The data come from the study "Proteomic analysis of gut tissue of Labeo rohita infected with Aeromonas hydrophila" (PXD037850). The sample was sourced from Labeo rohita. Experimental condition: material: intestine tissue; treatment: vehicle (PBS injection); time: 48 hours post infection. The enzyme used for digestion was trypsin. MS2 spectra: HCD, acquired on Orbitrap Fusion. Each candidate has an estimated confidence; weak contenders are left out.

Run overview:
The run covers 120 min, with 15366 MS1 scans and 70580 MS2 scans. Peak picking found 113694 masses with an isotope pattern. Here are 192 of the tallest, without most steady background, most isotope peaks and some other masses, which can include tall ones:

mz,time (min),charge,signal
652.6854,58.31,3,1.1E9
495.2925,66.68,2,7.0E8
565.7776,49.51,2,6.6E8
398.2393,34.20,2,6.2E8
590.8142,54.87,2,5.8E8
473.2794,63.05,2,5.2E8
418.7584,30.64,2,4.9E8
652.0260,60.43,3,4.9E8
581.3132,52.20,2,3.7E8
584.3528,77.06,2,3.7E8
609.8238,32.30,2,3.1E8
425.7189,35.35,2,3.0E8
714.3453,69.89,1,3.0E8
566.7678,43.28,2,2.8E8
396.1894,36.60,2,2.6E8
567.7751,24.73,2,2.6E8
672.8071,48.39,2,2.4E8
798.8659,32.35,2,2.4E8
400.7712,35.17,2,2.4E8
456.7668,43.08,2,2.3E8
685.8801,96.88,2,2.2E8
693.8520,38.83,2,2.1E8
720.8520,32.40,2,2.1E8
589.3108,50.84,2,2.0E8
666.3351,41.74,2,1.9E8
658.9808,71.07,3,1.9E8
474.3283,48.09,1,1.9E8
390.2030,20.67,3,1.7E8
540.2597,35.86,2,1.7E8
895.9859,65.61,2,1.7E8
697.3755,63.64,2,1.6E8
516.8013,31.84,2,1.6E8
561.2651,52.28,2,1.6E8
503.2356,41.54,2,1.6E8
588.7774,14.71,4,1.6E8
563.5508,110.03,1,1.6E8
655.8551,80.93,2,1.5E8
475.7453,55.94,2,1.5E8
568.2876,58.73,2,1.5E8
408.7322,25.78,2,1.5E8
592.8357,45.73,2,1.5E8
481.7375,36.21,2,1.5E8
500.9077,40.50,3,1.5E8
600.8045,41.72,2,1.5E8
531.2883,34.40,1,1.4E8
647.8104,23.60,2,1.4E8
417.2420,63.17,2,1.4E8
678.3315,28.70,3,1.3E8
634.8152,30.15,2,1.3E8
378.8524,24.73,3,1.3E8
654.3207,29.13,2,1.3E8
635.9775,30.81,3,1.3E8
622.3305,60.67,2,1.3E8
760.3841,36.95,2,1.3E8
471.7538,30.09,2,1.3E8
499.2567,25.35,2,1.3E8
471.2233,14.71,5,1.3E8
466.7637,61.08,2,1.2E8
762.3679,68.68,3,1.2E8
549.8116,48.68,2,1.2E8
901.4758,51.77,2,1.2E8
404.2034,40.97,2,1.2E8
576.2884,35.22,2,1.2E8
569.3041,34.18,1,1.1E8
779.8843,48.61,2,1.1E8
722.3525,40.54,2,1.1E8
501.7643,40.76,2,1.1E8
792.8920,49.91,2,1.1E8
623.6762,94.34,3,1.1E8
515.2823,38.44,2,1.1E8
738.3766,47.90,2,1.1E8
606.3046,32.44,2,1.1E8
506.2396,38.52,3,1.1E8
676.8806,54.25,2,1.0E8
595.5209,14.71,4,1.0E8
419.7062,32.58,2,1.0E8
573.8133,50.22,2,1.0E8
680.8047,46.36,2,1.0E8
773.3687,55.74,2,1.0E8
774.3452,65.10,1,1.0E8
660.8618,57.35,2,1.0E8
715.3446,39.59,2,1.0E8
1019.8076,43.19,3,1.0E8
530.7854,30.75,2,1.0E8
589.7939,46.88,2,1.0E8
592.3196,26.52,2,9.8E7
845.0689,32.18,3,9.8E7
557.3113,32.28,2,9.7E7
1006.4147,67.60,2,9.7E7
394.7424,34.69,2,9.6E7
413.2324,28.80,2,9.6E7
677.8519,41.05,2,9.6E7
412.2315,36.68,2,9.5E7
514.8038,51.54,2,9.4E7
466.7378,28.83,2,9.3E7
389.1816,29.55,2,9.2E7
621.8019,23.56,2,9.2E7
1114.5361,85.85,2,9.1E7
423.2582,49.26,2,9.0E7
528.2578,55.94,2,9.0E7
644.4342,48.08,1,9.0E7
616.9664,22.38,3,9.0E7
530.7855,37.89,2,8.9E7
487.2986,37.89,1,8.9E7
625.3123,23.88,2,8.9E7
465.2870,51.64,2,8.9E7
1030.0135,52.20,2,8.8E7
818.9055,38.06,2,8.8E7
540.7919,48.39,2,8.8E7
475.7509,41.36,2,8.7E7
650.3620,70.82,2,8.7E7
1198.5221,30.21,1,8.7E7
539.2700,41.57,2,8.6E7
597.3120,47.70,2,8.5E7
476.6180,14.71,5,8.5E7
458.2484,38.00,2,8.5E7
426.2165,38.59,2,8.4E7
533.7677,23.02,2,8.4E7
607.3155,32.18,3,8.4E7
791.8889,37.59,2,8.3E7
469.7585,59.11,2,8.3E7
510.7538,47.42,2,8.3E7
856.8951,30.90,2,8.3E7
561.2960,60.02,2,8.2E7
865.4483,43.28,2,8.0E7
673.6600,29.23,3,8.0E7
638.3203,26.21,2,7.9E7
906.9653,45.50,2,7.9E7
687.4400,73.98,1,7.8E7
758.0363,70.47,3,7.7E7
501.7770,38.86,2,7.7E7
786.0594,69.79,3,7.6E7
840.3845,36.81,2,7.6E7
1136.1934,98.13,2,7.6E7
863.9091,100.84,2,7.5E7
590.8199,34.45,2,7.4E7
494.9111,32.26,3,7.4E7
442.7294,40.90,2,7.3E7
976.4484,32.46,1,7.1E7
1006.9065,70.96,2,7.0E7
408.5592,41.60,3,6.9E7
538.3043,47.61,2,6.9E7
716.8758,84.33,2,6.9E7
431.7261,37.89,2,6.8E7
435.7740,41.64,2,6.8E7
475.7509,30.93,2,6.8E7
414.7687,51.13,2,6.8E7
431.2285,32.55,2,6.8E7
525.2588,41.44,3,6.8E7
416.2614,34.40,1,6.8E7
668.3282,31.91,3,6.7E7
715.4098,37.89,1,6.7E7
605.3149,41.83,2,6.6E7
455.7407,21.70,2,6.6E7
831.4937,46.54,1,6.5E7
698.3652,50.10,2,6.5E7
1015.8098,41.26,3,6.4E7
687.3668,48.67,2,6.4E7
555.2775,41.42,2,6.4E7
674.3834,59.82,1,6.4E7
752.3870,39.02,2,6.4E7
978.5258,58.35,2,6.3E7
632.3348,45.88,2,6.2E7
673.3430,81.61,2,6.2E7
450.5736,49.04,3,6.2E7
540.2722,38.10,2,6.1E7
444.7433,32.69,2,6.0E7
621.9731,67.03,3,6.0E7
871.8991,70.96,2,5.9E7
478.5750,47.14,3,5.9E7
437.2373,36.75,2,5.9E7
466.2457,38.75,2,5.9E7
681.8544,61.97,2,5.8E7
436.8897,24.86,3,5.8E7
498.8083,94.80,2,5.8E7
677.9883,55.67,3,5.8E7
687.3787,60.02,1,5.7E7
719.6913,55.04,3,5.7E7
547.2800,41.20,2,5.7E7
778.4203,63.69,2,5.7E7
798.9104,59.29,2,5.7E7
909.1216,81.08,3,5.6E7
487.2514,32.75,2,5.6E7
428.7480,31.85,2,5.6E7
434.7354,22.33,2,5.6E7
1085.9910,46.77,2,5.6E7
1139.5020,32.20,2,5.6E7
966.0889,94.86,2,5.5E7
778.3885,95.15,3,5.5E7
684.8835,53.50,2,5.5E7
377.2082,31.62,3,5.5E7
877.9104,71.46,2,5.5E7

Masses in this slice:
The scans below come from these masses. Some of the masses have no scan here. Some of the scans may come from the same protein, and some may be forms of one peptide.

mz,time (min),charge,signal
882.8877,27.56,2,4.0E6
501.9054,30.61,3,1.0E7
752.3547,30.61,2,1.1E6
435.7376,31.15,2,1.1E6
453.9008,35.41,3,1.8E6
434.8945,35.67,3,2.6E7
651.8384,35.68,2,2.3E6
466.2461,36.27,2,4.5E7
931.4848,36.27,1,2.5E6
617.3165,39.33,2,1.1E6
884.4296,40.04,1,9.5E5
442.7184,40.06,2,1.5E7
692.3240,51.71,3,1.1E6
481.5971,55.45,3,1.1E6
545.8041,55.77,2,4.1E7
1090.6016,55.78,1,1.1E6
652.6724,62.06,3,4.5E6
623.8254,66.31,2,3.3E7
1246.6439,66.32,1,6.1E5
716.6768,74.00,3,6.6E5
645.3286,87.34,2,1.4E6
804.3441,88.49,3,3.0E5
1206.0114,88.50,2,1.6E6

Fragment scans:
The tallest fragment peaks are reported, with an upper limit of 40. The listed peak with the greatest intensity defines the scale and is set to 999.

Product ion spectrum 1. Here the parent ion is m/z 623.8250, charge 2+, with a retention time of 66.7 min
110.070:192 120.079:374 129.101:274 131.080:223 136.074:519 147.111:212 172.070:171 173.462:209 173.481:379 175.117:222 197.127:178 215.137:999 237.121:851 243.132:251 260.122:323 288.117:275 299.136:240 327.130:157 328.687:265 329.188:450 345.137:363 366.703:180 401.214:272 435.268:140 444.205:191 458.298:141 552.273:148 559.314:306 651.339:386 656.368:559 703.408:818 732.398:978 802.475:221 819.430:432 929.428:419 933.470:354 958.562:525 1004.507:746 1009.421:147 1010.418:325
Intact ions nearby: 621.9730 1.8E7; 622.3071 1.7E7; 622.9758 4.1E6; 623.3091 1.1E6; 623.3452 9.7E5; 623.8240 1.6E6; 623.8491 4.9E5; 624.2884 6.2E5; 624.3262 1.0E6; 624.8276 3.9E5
Match: EIANSPAELFR, probability 99%
Peaks accounted for:
110.070 192 unknown
120.079 374 imm. F
129.101 274 unknown
131.080 223 unknown
136.074 519 unknown
147.111 212 unknown
172.070 171 unknown
173.462 209 unknown
173.481 379 unknown
175.117 222 y1
197.127 178 unknown
215.137 999 a2
237.121 851 unknown
243.132 251 b2
260.122 323 unknown
288.117 275 unknown
299.136 240 unknown
327.130 157 unknown
328.687 265 unknown
329.188 450 unknown
345.137 363 unknown
366.703 180 y6(2+)
401.214 272 y7-H2O(2+)
435.268 140 y3
444.205 191 unknown
458.298 141 unknown
552.273 148 unknown
559.314 306 unknown
651.339 386 unknown
656.368 559 unknown
703.408 818 unknown
732.398 978 y6
802.475 221 unknown
819.430 432 y7
929.428 419 unknown
933.470 354 y8
958.562 525 unknown
1004.507 746 y9
1009.421 147 unknown
1010.418 325 unknown

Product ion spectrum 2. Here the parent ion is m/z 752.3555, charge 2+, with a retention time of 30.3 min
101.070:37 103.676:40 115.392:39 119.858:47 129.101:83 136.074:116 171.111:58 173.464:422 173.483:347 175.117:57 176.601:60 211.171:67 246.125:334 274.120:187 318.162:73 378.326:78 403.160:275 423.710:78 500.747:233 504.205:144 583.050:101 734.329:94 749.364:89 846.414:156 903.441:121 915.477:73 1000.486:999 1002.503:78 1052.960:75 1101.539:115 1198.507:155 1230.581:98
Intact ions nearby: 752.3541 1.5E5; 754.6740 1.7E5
Match: C[Carbamidomethyl]LETPGPP[Oxidation]GPP[Oxidation]GHR, probability 65%
Peaks accounted for:
101.070 37 unknown
103.676 40 unknown
115.392 39 unknown
119.858 47 unknown
129.101 83 unknown
136.074 116 unknown
171.111 58 unknown
173.464 422 unknown
173.483 347 unknown
175.117 57 y1
176.601 60 unknown
211.171 67 unknown
246.125 334 a2
274.120 187 b2
318.162 73 unknown
378.326 78 unknown
403.160 275 b3
423.710 78 y8(2+)
500.747 233 y10(2+)
504.205 144 b4
583.050 101 unknown
734.329 94 unknown
749.364 89 y7
846.414 156 y8
903.441 121 y9
915.477 73 unknown
1000.486 999 y10
1002.503 78 unknown
1052.960 75 unknown
1101.539 115 y11
1198.507 155 unknown
1230.581 98 y12

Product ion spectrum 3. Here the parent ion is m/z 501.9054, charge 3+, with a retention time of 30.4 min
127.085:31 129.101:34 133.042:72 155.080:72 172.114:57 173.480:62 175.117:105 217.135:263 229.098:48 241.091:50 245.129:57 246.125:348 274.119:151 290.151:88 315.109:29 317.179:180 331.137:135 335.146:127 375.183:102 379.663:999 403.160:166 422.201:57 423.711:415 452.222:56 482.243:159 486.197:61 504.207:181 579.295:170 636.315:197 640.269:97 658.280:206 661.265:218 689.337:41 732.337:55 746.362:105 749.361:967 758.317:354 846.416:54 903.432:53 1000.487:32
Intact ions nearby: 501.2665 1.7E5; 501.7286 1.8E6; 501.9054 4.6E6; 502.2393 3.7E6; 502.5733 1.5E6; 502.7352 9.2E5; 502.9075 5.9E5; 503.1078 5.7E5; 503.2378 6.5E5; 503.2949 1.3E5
Match: C[Carbamidomethyl]LETPGPP[Oxidation]GPP[Oxidation]GHR, probability 75%
Peaks accounted for:
127.085 31 int(PG-CO)
129.101 34 unknown
133.042 72 a1
155.080 72 int(PG)
172.114 57 unknown
173.480 62 unknown
175.117 105 y1
217.135 263 unknown
229.098 48 unknown
241.091 50 unknown
245.129 57 unknown
246.125 348 a2
274.119 151 b2
290.151 88 y5(2+)
315.109 29 unknown
317.179 180 unknown
331.137 135 unknown
335.146 127 unknown
375.183 102 y7(2+)
379.663 999 unknown
403.160 166 b3
422.201 57 int(PGPP[Oxidation]G)
423.711 415 y8(2+)
452.222 56 y9(2+)
482.243 159 y4
486.197 61 b4-H2O
504.207 181 b4
579.295 170 y5
636.315 197 y6
640.269 97 b6-H2O
658.280 206 b6
661.265 218 unknown
689.337 41 unknown
732.337 55 y7-NH3
746.362 105 unknown
749.361 967 y7
758.317 354 unknown
846.416 54 y8
903.432 53 y9
1000.487 32 y10

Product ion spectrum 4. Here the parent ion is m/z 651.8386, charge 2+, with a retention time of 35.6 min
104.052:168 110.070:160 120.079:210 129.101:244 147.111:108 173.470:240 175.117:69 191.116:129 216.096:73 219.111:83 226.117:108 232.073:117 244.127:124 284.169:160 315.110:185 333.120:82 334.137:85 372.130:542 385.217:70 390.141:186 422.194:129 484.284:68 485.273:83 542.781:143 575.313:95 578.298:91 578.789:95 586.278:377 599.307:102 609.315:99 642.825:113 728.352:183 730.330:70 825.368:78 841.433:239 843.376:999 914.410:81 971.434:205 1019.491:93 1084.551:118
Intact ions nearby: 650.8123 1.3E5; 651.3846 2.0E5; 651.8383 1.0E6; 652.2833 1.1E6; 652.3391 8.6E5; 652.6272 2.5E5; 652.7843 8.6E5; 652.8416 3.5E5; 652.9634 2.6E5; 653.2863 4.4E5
Match: FADKLEDVTHK, probability 99%
Peaks accounted for:
104.052 168 unknown
110.070 160 imm. H
120.079 210 imm. F
129.101 244 y1-H2O
147.111 108 y1
173.470 240 unknown
175.117 69 unknown
191.116 129 a2
216.096 73 unknown
219.111 83 b2
226.117 108 unknown
232.073 117 unknown
244.127 124 unknown
284.169 160 y2
315.110 185 unknown
333.120 82 unknown
334.137 85 b3
372.130 542 unknown
385.217 70 y3
390.141 186 unknown
422.194 129 unknown
484.284 68 y4
485.273 83 y8(2+)
542.781 143 y9(2+)
575.313 95 b5
578.298 91 y10(2+)
578.789 95 unknown
586.278 377 unknown
599.307 102 y5
609.315 99 unknown
642.825 113 precursor-H2O(2+)
728.352 183 y6
730.330 70 unknown
825.368 78 unknown
841.433 239 y7
843.376 999 unknown
914.410 81 unknown
971.434 205 unknown
1019.491 93 b9
1084.551 118 y9

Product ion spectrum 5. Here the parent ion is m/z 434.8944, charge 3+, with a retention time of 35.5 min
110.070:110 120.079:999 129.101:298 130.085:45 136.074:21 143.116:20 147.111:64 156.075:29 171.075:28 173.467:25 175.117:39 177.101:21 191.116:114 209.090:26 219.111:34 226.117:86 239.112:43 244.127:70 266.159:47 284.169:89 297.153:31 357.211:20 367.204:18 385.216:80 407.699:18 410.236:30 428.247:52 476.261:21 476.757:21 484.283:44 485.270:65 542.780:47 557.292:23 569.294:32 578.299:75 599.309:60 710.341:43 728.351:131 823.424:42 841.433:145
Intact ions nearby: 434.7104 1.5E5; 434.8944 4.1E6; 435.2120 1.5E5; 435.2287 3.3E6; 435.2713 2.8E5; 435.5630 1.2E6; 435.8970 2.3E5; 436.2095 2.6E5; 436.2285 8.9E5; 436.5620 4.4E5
The same neutral mass as scan 4, at another charge and at about the same time. Shared peaks include scan 4's y3, y4, y5, y6, y7, y8(2+), y9(2+) and y10(2+).
Match: FADKLEDVTHK, probability 99%
Peaks accounted for:
110.070 110 imm. H
120.079 999 imm. F
129.101 298 y1-H2O
130.085 45 y1-NH3
136.074 21 unknown
143.116 20 unknown
147.111 64 y1
156.075 29 unknown
171.075 28 unknown
173.467 25 unknown
175.117 39 unknown
177.101 21 unknown
191.116 114 a2
209.090 26 unknown
219.111 34 b2
226.117 86 unknown
239.112 43 int(TH)
244.127 70 int(DK)
266.159 47 y2-H2O
284.169 89 y2
297.153 31 unknown
357.211 20 int(DKL)
367.204 18 y3-H2O
385.216 80 y3
407.699 18 unknown
410.236 30 unknown
428.247 52 int(ADKL)
476.261 21 y8-H2O(2+)
476.757 21 y8-NH3(2+)
484.283 44 y4
485.270 65 y8(2+)
542.780 47 y9(2+)
557.292 23 unknown
569.294 32 y10-H2O(2+)
578.299 75 y10(2+)
599.309 60 y5
710.341 43 y6-H2O
728.351 131 y6
823.424 42 y7-H2O
841.433 145 y7

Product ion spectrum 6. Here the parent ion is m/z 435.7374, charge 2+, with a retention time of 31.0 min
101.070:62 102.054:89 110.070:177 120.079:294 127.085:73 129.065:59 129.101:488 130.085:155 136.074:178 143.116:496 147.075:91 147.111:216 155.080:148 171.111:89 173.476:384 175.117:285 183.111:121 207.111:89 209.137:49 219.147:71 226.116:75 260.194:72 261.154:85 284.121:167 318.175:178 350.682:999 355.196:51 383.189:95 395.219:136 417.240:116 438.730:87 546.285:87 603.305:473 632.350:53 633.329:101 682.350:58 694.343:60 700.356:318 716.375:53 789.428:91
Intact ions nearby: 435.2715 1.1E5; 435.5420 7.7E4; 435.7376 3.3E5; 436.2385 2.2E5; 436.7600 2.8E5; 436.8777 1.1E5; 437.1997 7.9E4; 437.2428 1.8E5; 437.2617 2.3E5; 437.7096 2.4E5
Match: GLPGEVGNK, probability 99%
Peaks accounted for:
101.070 62 unknown
102.054 89 imm. E
110.070 177 unknown
120.079 294 unknown
127.085 73 int(PG-CO)
129.065 59 unknown
129.101 488 y1-H2O
130.085 155 y1-NH3
136.074 178 unknown
143.116 496 a2
147.075 91 unknown
147.111 216 y1
155.080 148 int(PG)
171.111 89 b2
173.476 384 unknown
175.117 285 unknown
183.111 121 unknown
207.111 89 unknown
209.137 49 unknown
219.147 71 unknown
226.116 75 unknown
260.194 72 unknown
261.154 85 y2
284.121 167 int(PGE)
318.175 178 y3
350.682 999 y7(2+)
355.196 51 unknown
383.189 95 int(PGEV)
395.219 136 unknown
417.240 116 y4
438.730 87 unknown
546.285 87 y5
603.305 473 y6
632.350 53 unknown
633.329 101 unknown
682.350 58 y7-H2O
694.343 60 unknown
700.356 318 y7
716.375 53 unknown
789.428 91 unknown

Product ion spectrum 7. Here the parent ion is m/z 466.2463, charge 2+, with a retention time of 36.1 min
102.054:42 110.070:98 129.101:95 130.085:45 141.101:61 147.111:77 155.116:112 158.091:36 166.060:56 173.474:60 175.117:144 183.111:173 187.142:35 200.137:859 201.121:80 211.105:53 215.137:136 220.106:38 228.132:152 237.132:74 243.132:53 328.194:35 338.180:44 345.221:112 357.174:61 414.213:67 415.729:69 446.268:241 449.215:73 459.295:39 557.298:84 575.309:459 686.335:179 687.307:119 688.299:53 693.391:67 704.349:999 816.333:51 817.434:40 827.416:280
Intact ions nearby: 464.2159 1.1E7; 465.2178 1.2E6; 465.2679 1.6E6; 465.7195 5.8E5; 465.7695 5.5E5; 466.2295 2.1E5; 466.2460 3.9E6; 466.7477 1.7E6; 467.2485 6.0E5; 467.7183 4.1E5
Match: NLEETGLR, probability 99%
Peaks accounted for:
102.054 42 imm. E
110.070 98 unknown
129.101 95 unknown
130.085 45 unknown
141.101 61 unknown
147.111 77 unknown
155.116 112 unknown
158.091 36 y1-NH3
166.060 56 unknown
173.474 60 unknown
175.117 144 y1
183.111 173 unknown
187.142 35 unknown
200.137 859 a2
201.121 80 unknown
211.105 53 b2-NH3
215.137 136 int(LE-CO)
220.106 38 unknown
228.132 152 b2
237.132 74 unknown
243.132 53 int(LE)
328.194 35 y3-NH3
338.180 44 unknown
345.221 112 y3
357.174 61 b3
414.213 67 unknown
415.729 69 unknown
446.268 241 y4
449.215 73 unknown
459.295 39 unknown
557.298 84 y5-H2O
575.309 459 y5
686.335 179 y6-H2O
687.307 119 unknown
688.299 53 unknown
693.391 67 unknown
704.349 999 y6
816.333 51 unknown
817.434 40 y7
827.416 280 unknown

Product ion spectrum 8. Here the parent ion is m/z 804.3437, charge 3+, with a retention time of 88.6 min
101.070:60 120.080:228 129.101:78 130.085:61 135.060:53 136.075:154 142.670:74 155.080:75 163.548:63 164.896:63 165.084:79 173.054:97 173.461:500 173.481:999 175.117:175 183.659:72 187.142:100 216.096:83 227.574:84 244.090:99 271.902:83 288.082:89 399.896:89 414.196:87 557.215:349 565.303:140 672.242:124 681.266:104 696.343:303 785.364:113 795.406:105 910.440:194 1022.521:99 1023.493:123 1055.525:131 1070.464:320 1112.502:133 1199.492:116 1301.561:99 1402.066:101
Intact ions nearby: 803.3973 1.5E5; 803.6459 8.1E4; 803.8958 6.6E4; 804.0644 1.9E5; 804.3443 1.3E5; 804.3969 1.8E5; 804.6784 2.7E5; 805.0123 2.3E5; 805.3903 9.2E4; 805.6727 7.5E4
Match: DGDPGTEGDPGLTEC[Carbamidomethyl]DVMNYIR, probability 90%
Peaks accounted for:
101.070 60 unknown
120.080 228 unknown
129.101 78 unknown
130.085 61 unknown
135.060 53 unknown
136.075 154 imm. Y
142.670 74 unknown
155.080 75 unknown
163.548 63 unknown
164.896 63 unknown
165.084 79 unknown
173.054 97 b2
173.461 500 unknown
173.481 999 unknown
175.117 175 y1
183.659 72 unknown
187.142 100 unknown
216.096 83 unknown
227.574 84 unknown
244.090 99 unknown
271.902 83 unknown
288.082 89 b3
399.896 89 unknown
414.196 87 unknown
557.215 349 int(PGTEGD)
565.303 140 y4
672.242 124 b7
681.266 104 unknown
696.343 303 y5
785.364 113 unknown
795.406 105 y6
910.440 194 y7
1022.521 99 unknown
1023.493 123 unknown
1055.525 131 unknown
1070.464 320 y8
1112.502 133 unknown
1199.492 116 unknown
1301.561 99 unknown
1402.066 101 unknown

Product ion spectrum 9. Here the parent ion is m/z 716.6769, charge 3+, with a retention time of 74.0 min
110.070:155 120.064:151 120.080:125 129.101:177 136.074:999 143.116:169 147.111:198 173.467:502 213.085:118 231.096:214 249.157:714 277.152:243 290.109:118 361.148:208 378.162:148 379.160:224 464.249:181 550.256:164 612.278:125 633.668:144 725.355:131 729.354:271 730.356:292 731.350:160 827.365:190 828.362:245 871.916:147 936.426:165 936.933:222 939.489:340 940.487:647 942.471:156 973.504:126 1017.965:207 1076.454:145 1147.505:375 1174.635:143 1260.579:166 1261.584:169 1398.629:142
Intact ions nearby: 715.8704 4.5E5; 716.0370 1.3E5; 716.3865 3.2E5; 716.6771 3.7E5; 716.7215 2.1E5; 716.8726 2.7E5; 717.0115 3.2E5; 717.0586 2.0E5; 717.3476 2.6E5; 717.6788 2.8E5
Match: IYETMLHLAYQEC[Carbamidomethyl]YSVK, probability 90%
Peaks accounted for:
110.070 155 imm. H
120.064 151 unknown
120.080 125 unknown
129.101 177 y1-H2O
136.074 999 imm. Y
143.116 169 unknown
147.111 198 y1
173.467 502 unknown
213.085 118 unknown
231.096 214 unknown
249.157 714 a2
277.152 243 b2
290.109 118 unknown
361.148 208 unknown
378.162 148 unknown
379.160 224 unknown
464.249 181 unknown
550.256 164 unknown
612.278 125 unknown
633.668 144 unknown
725.355 131 unknown
729.354 271 unknown
730.356 292 unknown
731.350 160 unknown
827.365 190 unknown
828.362 245 unknown
871.916 147 y14(2+)
936.426 165 y15(2+)
936.933 222 y15(2+) isotope
939.489 340 unknown
940.487 647 unknown
942.471 156 unknown
973.504 126 unknown
1017.965 207 y16(2+)
1076.454 145 y8
1147.505 375 y9
1174.635 143 unknown
1260.579 166 y10
1261.584 169 y10 isotope
1398.629 142 unknown

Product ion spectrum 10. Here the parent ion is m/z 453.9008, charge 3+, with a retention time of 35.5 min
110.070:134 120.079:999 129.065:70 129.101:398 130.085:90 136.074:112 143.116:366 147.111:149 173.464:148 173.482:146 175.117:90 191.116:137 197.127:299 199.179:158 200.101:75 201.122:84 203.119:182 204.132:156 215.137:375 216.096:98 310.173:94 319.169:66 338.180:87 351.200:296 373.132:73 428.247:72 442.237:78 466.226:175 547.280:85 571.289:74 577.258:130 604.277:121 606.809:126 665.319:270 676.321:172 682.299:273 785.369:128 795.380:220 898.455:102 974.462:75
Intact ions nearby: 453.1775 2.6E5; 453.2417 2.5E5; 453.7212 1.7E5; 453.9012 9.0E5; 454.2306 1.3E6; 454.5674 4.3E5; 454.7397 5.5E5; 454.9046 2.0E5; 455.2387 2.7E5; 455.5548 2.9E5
Relative to scan 4, the neutral mass is about 57.02 Da heavier. Recurring here: that scan's y1. Moved by the same mass, divided by the ion's charge: scan 4's y3 to 442.237, y6 to 785.369, y7 to 898.455, y9(2+) to 571.289, y10(2+) to 606.809.
Match: FADKLEDVTH[Carbamidomethyl]K, probability 70%
Peaks accounted for:
110.070 134 imm. H
120.079 999 imm. F
129.065 70 unknown
129.101 398 y1-H2O
130.085 90 y1-NH3
136.074 112 unknown
143.116 366 unknown
147.111 149 y1
173.464 148 unknown
173.482 146 unknown
175.117 90 unknown
191.116 137 a2
197.127 299 unknown
199.179 158 unknown
200.101 75 unknown
201.122 84 unknown
203.119 182 unknown
204.132 156 unknown
215.137 375 unknown
216.096 98 unknown
310.173 94 unknown
319.169 66 unknown
338.180 87 unknown
351.200 296 unknown
373.132 73 unknown
428.247 72 int(ADKL)
442.237 78 y3
466.226 175 unknown
547.280 85 unknown
571.289 74 y9(2+)
577.258 130 unknown
604.277 121 unknown
606.809 126 y10(2+)
665.319 270 unknown
676.321 172 unknown
682.299 273 unknown
785.369 128 y6
795.380 220 unknown
898.455 102 y7
974.462 75 unknown

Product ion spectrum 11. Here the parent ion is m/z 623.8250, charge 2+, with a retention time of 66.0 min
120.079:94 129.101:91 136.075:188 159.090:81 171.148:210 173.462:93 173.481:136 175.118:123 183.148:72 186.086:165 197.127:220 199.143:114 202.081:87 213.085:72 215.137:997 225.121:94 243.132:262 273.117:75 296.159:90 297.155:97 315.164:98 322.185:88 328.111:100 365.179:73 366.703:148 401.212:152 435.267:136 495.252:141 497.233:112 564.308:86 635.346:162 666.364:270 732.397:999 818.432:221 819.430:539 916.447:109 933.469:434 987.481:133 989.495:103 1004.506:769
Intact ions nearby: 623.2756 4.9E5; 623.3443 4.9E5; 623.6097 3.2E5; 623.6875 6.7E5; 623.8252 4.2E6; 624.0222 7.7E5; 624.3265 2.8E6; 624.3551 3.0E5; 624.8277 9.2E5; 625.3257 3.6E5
Same precursor as scan 1. Shared peaks include that scan's b2, y1, y3, y6, y6(2+), y7, y8 and y9.
Match: EIANSPAELFR, probability 99%
Peaks accounted for:
120.079 94 imm. F
129.101 91 unknown
136.075 188 unknown
159.090 81 unknown
171.148 210 unknown
173.462 93 unknown
173.481 136 unknown
175.118 123 y1
183.148 72 unknown
186.086 165 int(AN)
197.127 220 unknown
199.143 114 unknown
202.081 87 int(NS)
213.085 72 unknown
215.137 997 a2
225.121 94 b2-H2O
243.132 262 b2
273.117 75 int(ANS)
296.159 90 b3-H2O
297.155 97 unknown
315.164 98 unknown
322.185 88 y2
328.111 100 unknown
365.179 73 unknown
366.703 148 y6(2+)
401.212 152 y7-H2O(2+)
435.267 136 y3
495.252 141 unknown
497.233 112 b5-H2O
564.308 86 y4
635.346 162 y5
666.364 270 unknown
732.397 999 y6
818.432 221 unknown
819.430 539 y7
916.447 109 y8-NH3
933.469 434 y8
987.481 133 y9-NH3
989.495 103 unknown
1004.506 769 y9

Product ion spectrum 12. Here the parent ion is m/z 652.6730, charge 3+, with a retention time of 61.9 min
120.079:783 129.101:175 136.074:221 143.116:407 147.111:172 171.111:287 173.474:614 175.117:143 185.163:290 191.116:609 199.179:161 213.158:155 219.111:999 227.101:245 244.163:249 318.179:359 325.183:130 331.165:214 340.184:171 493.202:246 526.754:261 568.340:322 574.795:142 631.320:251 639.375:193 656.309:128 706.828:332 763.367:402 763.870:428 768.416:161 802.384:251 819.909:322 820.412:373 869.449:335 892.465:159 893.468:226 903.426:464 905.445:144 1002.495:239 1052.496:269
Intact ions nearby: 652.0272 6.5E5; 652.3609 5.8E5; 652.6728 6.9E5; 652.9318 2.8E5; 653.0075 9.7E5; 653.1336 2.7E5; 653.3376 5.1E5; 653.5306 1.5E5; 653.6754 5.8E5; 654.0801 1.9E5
Match: FAVIITDGHVTGNPC[Carbamidomethyl]GGIK, probability 99%
Peaks accounted for:
120.079 783 imm. F
129.101 175 y1-H2O
136.074 221 unknown
143.116 407 int(AV-CO)
147.111 172 y1
171.111 287 int(AV)
173.474 614 unknown
175.117 143 unknown
185.163 290 int(VI-CO)
191.116 609 a2
199.179 161 unknown
213.158 155 int(VI)
219.111 999 b2
227.101 245 unknown
244.163 249 unknown
318.179 359 b3
325.183 130 unknown
331.165 214 unknown
340.184 171 unknown
493.202 246 unknown
526.754 261 unknown
568.340 322 unknown
574.795 142 unknown
631.320 251 y6
639.375 193 unknown
656.309 128 y13(2+)
706.828 332 y14(2+)
763.367 402 y15(2+)
763.870 428 y15(2+) isotope
768.416 161 unknown
802.384 251 y8
819.909 322 y16(2+)
820.412 373 y16(2+) isotope
869.449 335 y17(2+)
892.465 159 unknown
893.468 226 unknown
903.426 464 y9
905.445 144 b18(2+)
1002.495 239 y10
1052.496 269 unknown

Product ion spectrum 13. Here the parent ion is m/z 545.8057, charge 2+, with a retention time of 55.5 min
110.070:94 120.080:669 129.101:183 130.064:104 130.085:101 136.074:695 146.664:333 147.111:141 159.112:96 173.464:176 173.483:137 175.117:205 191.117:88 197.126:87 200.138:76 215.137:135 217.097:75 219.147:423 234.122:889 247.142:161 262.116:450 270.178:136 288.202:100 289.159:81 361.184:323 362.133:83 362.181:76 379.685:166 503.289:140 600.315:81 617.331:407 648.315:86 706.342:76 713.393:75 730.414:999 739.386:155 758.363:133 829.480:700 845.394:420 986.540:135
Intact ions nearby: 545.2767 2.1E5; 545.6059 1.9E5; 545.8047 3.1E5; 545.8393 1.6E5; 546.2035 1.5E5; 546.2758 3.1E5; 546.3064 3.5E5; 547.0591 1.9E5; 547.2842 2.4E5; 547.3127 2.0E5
Match: NFVINTINR, probability 99%
Peaks accounted for:
110.070 94 unknown
120.080 669 imm. F
129.101 183 unknown
130.064 104 unknown
130.085 101 unknown
136.074 695 unknown
146.664 333 unknown
147.111 141 unknown
159.112 96 unknown
173.464 176 unknown
173.483 137 unknown
175.117 205 y1
191.117 88 unknown
197.126 87 int(TI-H2O)
200.138 76 unknown
215.137 135 int(TI)
217.097 75 unknown
219.147 423 int(FV-CO)
234.122 889 a2
247.142 161 int(FV)
262.116 450 b2
270.178 136 unknown
288.202 100 unknown
289.159 81 y2
361.184 323 b3
362.133 83 unknown
362.181 76 unknown
379.685 166 unknown
503.289 140 y4
600.315 81 unknown
617.331 407 y5
648.315 86 unknown
706.342 76 unknown
713.393 75 y6-NH3
730.414 999 y6
739.386 155 unknown
758.363 133 unknown
829.480 700 y7
845.394 420 unknown
986.540 135 unknown

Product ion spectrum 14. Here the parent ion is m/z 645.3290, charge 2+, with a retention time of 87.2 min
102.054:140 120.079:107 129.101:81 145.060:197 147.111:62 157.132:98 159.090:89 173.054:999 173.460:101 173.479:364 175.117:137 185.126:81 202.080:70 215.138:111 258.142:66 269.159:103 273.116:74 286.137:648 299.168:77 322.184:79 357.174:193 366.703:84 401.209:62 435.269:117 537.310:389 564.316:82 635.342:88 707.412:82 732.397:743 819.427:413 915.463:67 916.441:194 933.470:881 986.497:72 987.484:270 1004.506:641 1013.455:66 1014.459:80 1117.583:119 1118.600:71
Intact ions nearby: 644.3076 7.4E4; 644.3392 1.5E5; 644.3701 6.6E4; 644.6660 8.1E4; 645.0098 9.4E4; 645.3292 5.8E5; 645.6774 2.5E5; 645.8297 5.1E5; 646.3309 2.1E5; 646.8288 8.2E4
Compared with scan 1, the neutral mass is about 43.01 Da heavier. Shared peaks include scan 1's y1, y3, y6, y6(2+), y7, y8 and y9. Moved by the same mass: that scan's b2 to 286.137.
Match: [Carbamyl]-EIANSPAELFR, probability 90%
Peaks accounted for:
102.054 140 imm. E
120.079 107 imm. F
129.101 81 unknown
145.060 197 a1
147.111 62 unknown
157.132 98 int(IA-CO)
159.090 89 unknown
173.054 999 b1
173.460 101 unknown
173.479 364 unknown
175.117 137 y1
185.126 81 int(IA)
202.080 70 int(NS)
215.138 111 unknown
258.142 66 a2
269.159 103 unknown
273.116 74 int(ANS)
286.137 648 b2
299.168 77 int(IAN)
322.184 79 y2
357.174 193 b3
366.703 84 y6(2+)
401.209 62 y7-H2O(2+)
435.269 117 y3
537.310 389 unknown
564.316 82 unknown
635.342 88 y5
707.412 82 unknown
732.397 743 y6
819.427 413 y7
915.463 67 y8-H2O
916.441 194 y8-NH3
933.470 881 y8
986.497 72 y9-H2O
987.484 270 y9-NH3
1004.506 641 y9
1013.455 66 unknown
1014.459 80 unknown
1117.583 119 y10
1118.600 71 unknown

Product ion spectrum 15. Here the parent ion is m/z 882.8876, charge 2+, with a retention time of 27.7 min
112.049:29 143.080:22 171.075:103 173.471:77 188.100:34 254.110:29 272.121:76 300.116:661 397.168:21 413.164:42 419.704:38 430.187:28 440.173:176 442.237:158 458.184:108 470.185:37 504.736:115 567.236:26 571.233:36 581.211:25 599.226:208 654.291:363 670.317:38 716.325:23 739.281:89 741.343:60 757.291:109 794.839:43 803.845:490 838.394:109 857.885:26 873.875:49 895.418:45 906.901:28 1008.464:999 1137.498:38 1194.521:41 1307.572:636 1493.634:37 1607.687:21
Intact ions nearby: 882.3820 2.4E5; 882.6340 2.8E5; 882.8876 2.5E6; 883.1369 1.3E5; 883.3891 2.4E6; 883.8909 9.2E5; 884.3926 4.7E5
Match: GTP[Oxidation]GEP[Oxidation]GEP[Oxidation]GPP[Oxidation]GEP[Oxidation]GPR, probability 70%
Peaks accounted for:
112.049 29 unknown
143.080 22 int(P[Oxidation]G-CO)
171.075 103 int(P[Oxidation]G)
173.471 77 unknown
188.100 34 unknown
254.110 29 b3-H2O
272.121 76 b3
300.116 661 int(P[Oxidation]GE)
397.168 21 int(EP[Oxidation]GP)
413.164 42 int(P[Oxidation]GEP[Oxidation])
419.704 38 unknown
430.187 28 a5
440.173 176 b5-H2O
442.237 158 y4
458.184 108 b5
470.185 37 int(P[Oxidation]GEP[Oxidation]G)
504.736 115 y10(2+)
567.236 26 int(P[Oxidation]GEP[Oxidation]GP)
571.233 36 b6
581.211 25 unknown
599.226 208 int(P[Oxidation]GEP[Oxidation]GE)
654.291 363 y13(2+)
670.317 38 unknown
716.325 23 unknown
739.281 89 b8-H2O
741.343 60 y7
757.291 109 b8
794.839 43 y16-H2O(2+)
803.845 490 y16(2+)
838.394 109 y8
857.885 26 unknown
873.875 49 precursor-H2O(2+)
895.418 45 y9
906.901 28 unknown
1008.464 999 y10
1137.498 38 y11
1194.521 41 y12
1307.572 636 y13
1493.634 37 y15
1607.687 21 unknown

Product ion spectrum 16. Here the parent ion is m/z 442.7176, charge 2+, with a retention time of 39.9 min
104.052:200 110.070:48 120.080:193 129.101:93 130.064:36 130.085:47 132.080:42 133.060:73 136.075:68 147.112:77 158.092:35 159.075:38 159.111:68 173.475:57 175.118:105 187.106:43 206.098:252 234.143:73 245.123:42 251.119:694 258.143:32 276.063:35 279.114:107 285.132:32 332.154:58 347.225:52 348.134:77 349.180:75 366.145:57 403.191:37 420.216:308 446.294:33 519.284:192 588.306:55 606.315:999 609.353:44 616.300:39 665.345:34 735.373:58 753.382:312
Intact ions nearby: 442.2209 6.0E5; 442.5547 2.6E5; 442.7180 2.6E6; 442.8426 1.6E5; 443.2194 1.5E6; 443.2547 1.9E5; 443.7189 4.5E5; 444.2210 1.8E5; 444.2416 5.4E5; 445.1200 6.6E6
Match: MFSVASSR, probability 99%
Peaks accounted for:
104.052 200 imm. M
110.070 48 unknown
120.080 193 imm. F
129.101 93 unknown
130.064 36 unknown
130.085 47 unknown
132.080 42 unknown
133.060 73 unknown
136.075 68 unknown
147.112 77 unknown
158.092 35 y1-NH3
159.075 38 int(AS)
159.111 68 int(SV-CO)
173.475 57 unknown
175.118 105 y1
187.106 43 int(SV)
206.098 252 unknown
234.143 73 unknown
245.123 42 y2-NH3
251.119 694 a2
258.143 32 int(SVA)
276.063 35 unknown
279.114 107 b2
285.132 32 unknown
332.154 58 y3-NH3
347.225 52 unknown
348.134 77 b3-H2O
349.180 75 y3
366.145 57 b3
403.191 37 y4-NH3
420.216 308 y4
446.294 33 unknown
519.284 192 y5
588.306 55 y6-H2O
606.315 999 y6
609.353 44 unknown
616.300 39 unknown
665.345 34 unknown
735.373 58 y7-H2O
753.382 312 y7

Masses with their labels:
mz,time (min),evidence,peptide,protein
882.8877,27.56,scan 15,GTP[Oxidation]GEP[Oxidation]GEP[Oxidation]GPP[Oxidation]GEP[Oxidation]GPR (uncertain),"Phosphorylase b kinase regulatory subunit (A0A498NR97), if the peptide is right"
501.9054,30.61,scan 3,C[Carbamidomethyl]LETPGPP[Oxidation]GPP[Oxidation]GHR (uncertain),"Phosphorylase b kinase regulatory subunit (A0A498NR97), if the peptide is right"
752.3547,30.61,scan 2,C[Carbamidomethyl]LETPGPP[Oxidation]GPP[Oxidation]GHR (uncertain),"Phosphorylase b kinase regulatory subunit (A0A498NR97), if the peptide is right"
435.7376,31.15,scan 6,GLPGEVGNK,Phosphorylase b kinase regulatory subunit (A0A498NR97)
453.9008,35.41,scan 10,FADKLEDVTH[Carbamidomethyl]K (uncertain),"Phosphorylase b kinase regulatory subunit (A0A498NR97), if the peptide is right"
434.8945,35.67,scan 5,FADKLEDVTHK,Phosphorylase b kinase regulatory subunit (A0A498NR97)
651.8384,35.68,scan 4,FADKLEDVTHK,Phosphorylase b kinase regulatory subunit (A0A498NR97)
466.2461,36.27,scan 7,NLEETGLR,Phosphorylase b kinase regulatory subunit (A0A498NR97)
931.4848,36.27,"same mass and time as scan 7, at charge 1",NLEETGLR,Phosphorylase b kinase regulatory subunit (A0A498NR97)
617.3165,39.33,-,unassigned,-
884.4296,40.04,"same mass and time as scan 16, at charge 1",MFSVASSR,Phosphorylase b kinase regulatory subunit (A0A498NR97)
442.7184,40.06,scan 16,MFSVASSR,Phosphorylase b kinase regulatory subunit (A0A498NR97)
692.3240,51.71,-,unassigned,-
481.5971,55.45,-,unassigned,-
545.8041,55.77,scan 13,NFVINTINR,Phosphorylase b kinase regulatory subunit (A0A498NR97)
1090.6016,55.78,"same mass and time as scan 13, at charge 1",NFVINTINR,Phosphorylase b kinase regulatory subunit (A0A498NR97)
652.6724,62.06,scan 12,FAVIITDGHVTGNPC[Carbamidomethyl]GGIK,Phosphorylase b kinase regulatory subunit (A0A498NR97)
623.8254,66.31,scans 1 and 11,EIANSPAELFR,Phosphorylase b kinase regulatory subunit (A0A498NR97)
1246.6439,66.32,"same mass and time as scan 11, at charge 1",EIANSPAELFR,Phosphorylase b kinase regulatory subunit (A0A498NR97)
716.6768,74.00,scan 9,IYETMLHLAYQEC[Carbamidomethyl]YSVK,Phosphorylase b kinase regulatory subunit (A0A498NR97)
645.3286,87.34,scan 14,[Carbamyl]-EIANSPAELFR,Phosphorylase b kinase regulatory subunit (A0A498NR97)
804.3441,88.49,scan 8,DGDPGTEGDPGLTEC[Carbamidomethyl]DVMNYIR,Phosphorylase b kinase regulatory subunit (A0A498NR97)
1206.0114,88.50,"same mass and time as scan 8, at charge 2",DGDPGTEGDPGLTEC[Carbamidomethyl]DVMNYIR,Phosphorylase b kinase regulatory subunit (A0A498NR97)

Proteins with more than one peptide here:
- Scans 1, 4, 5, 6, 7, 8, 9, 11, 12, 13, 14 and 16: 9 peptides of Phosphorylase b kinase regulatory subunit (ROHU_015029, A0A498NR97). These scans cover residues 47-57, 128-146, 159-185, 208-224, 428-436, 552-573 and 610-618 of its 1995 residues. Scans 2, 3, 10 and 15 may belong here too.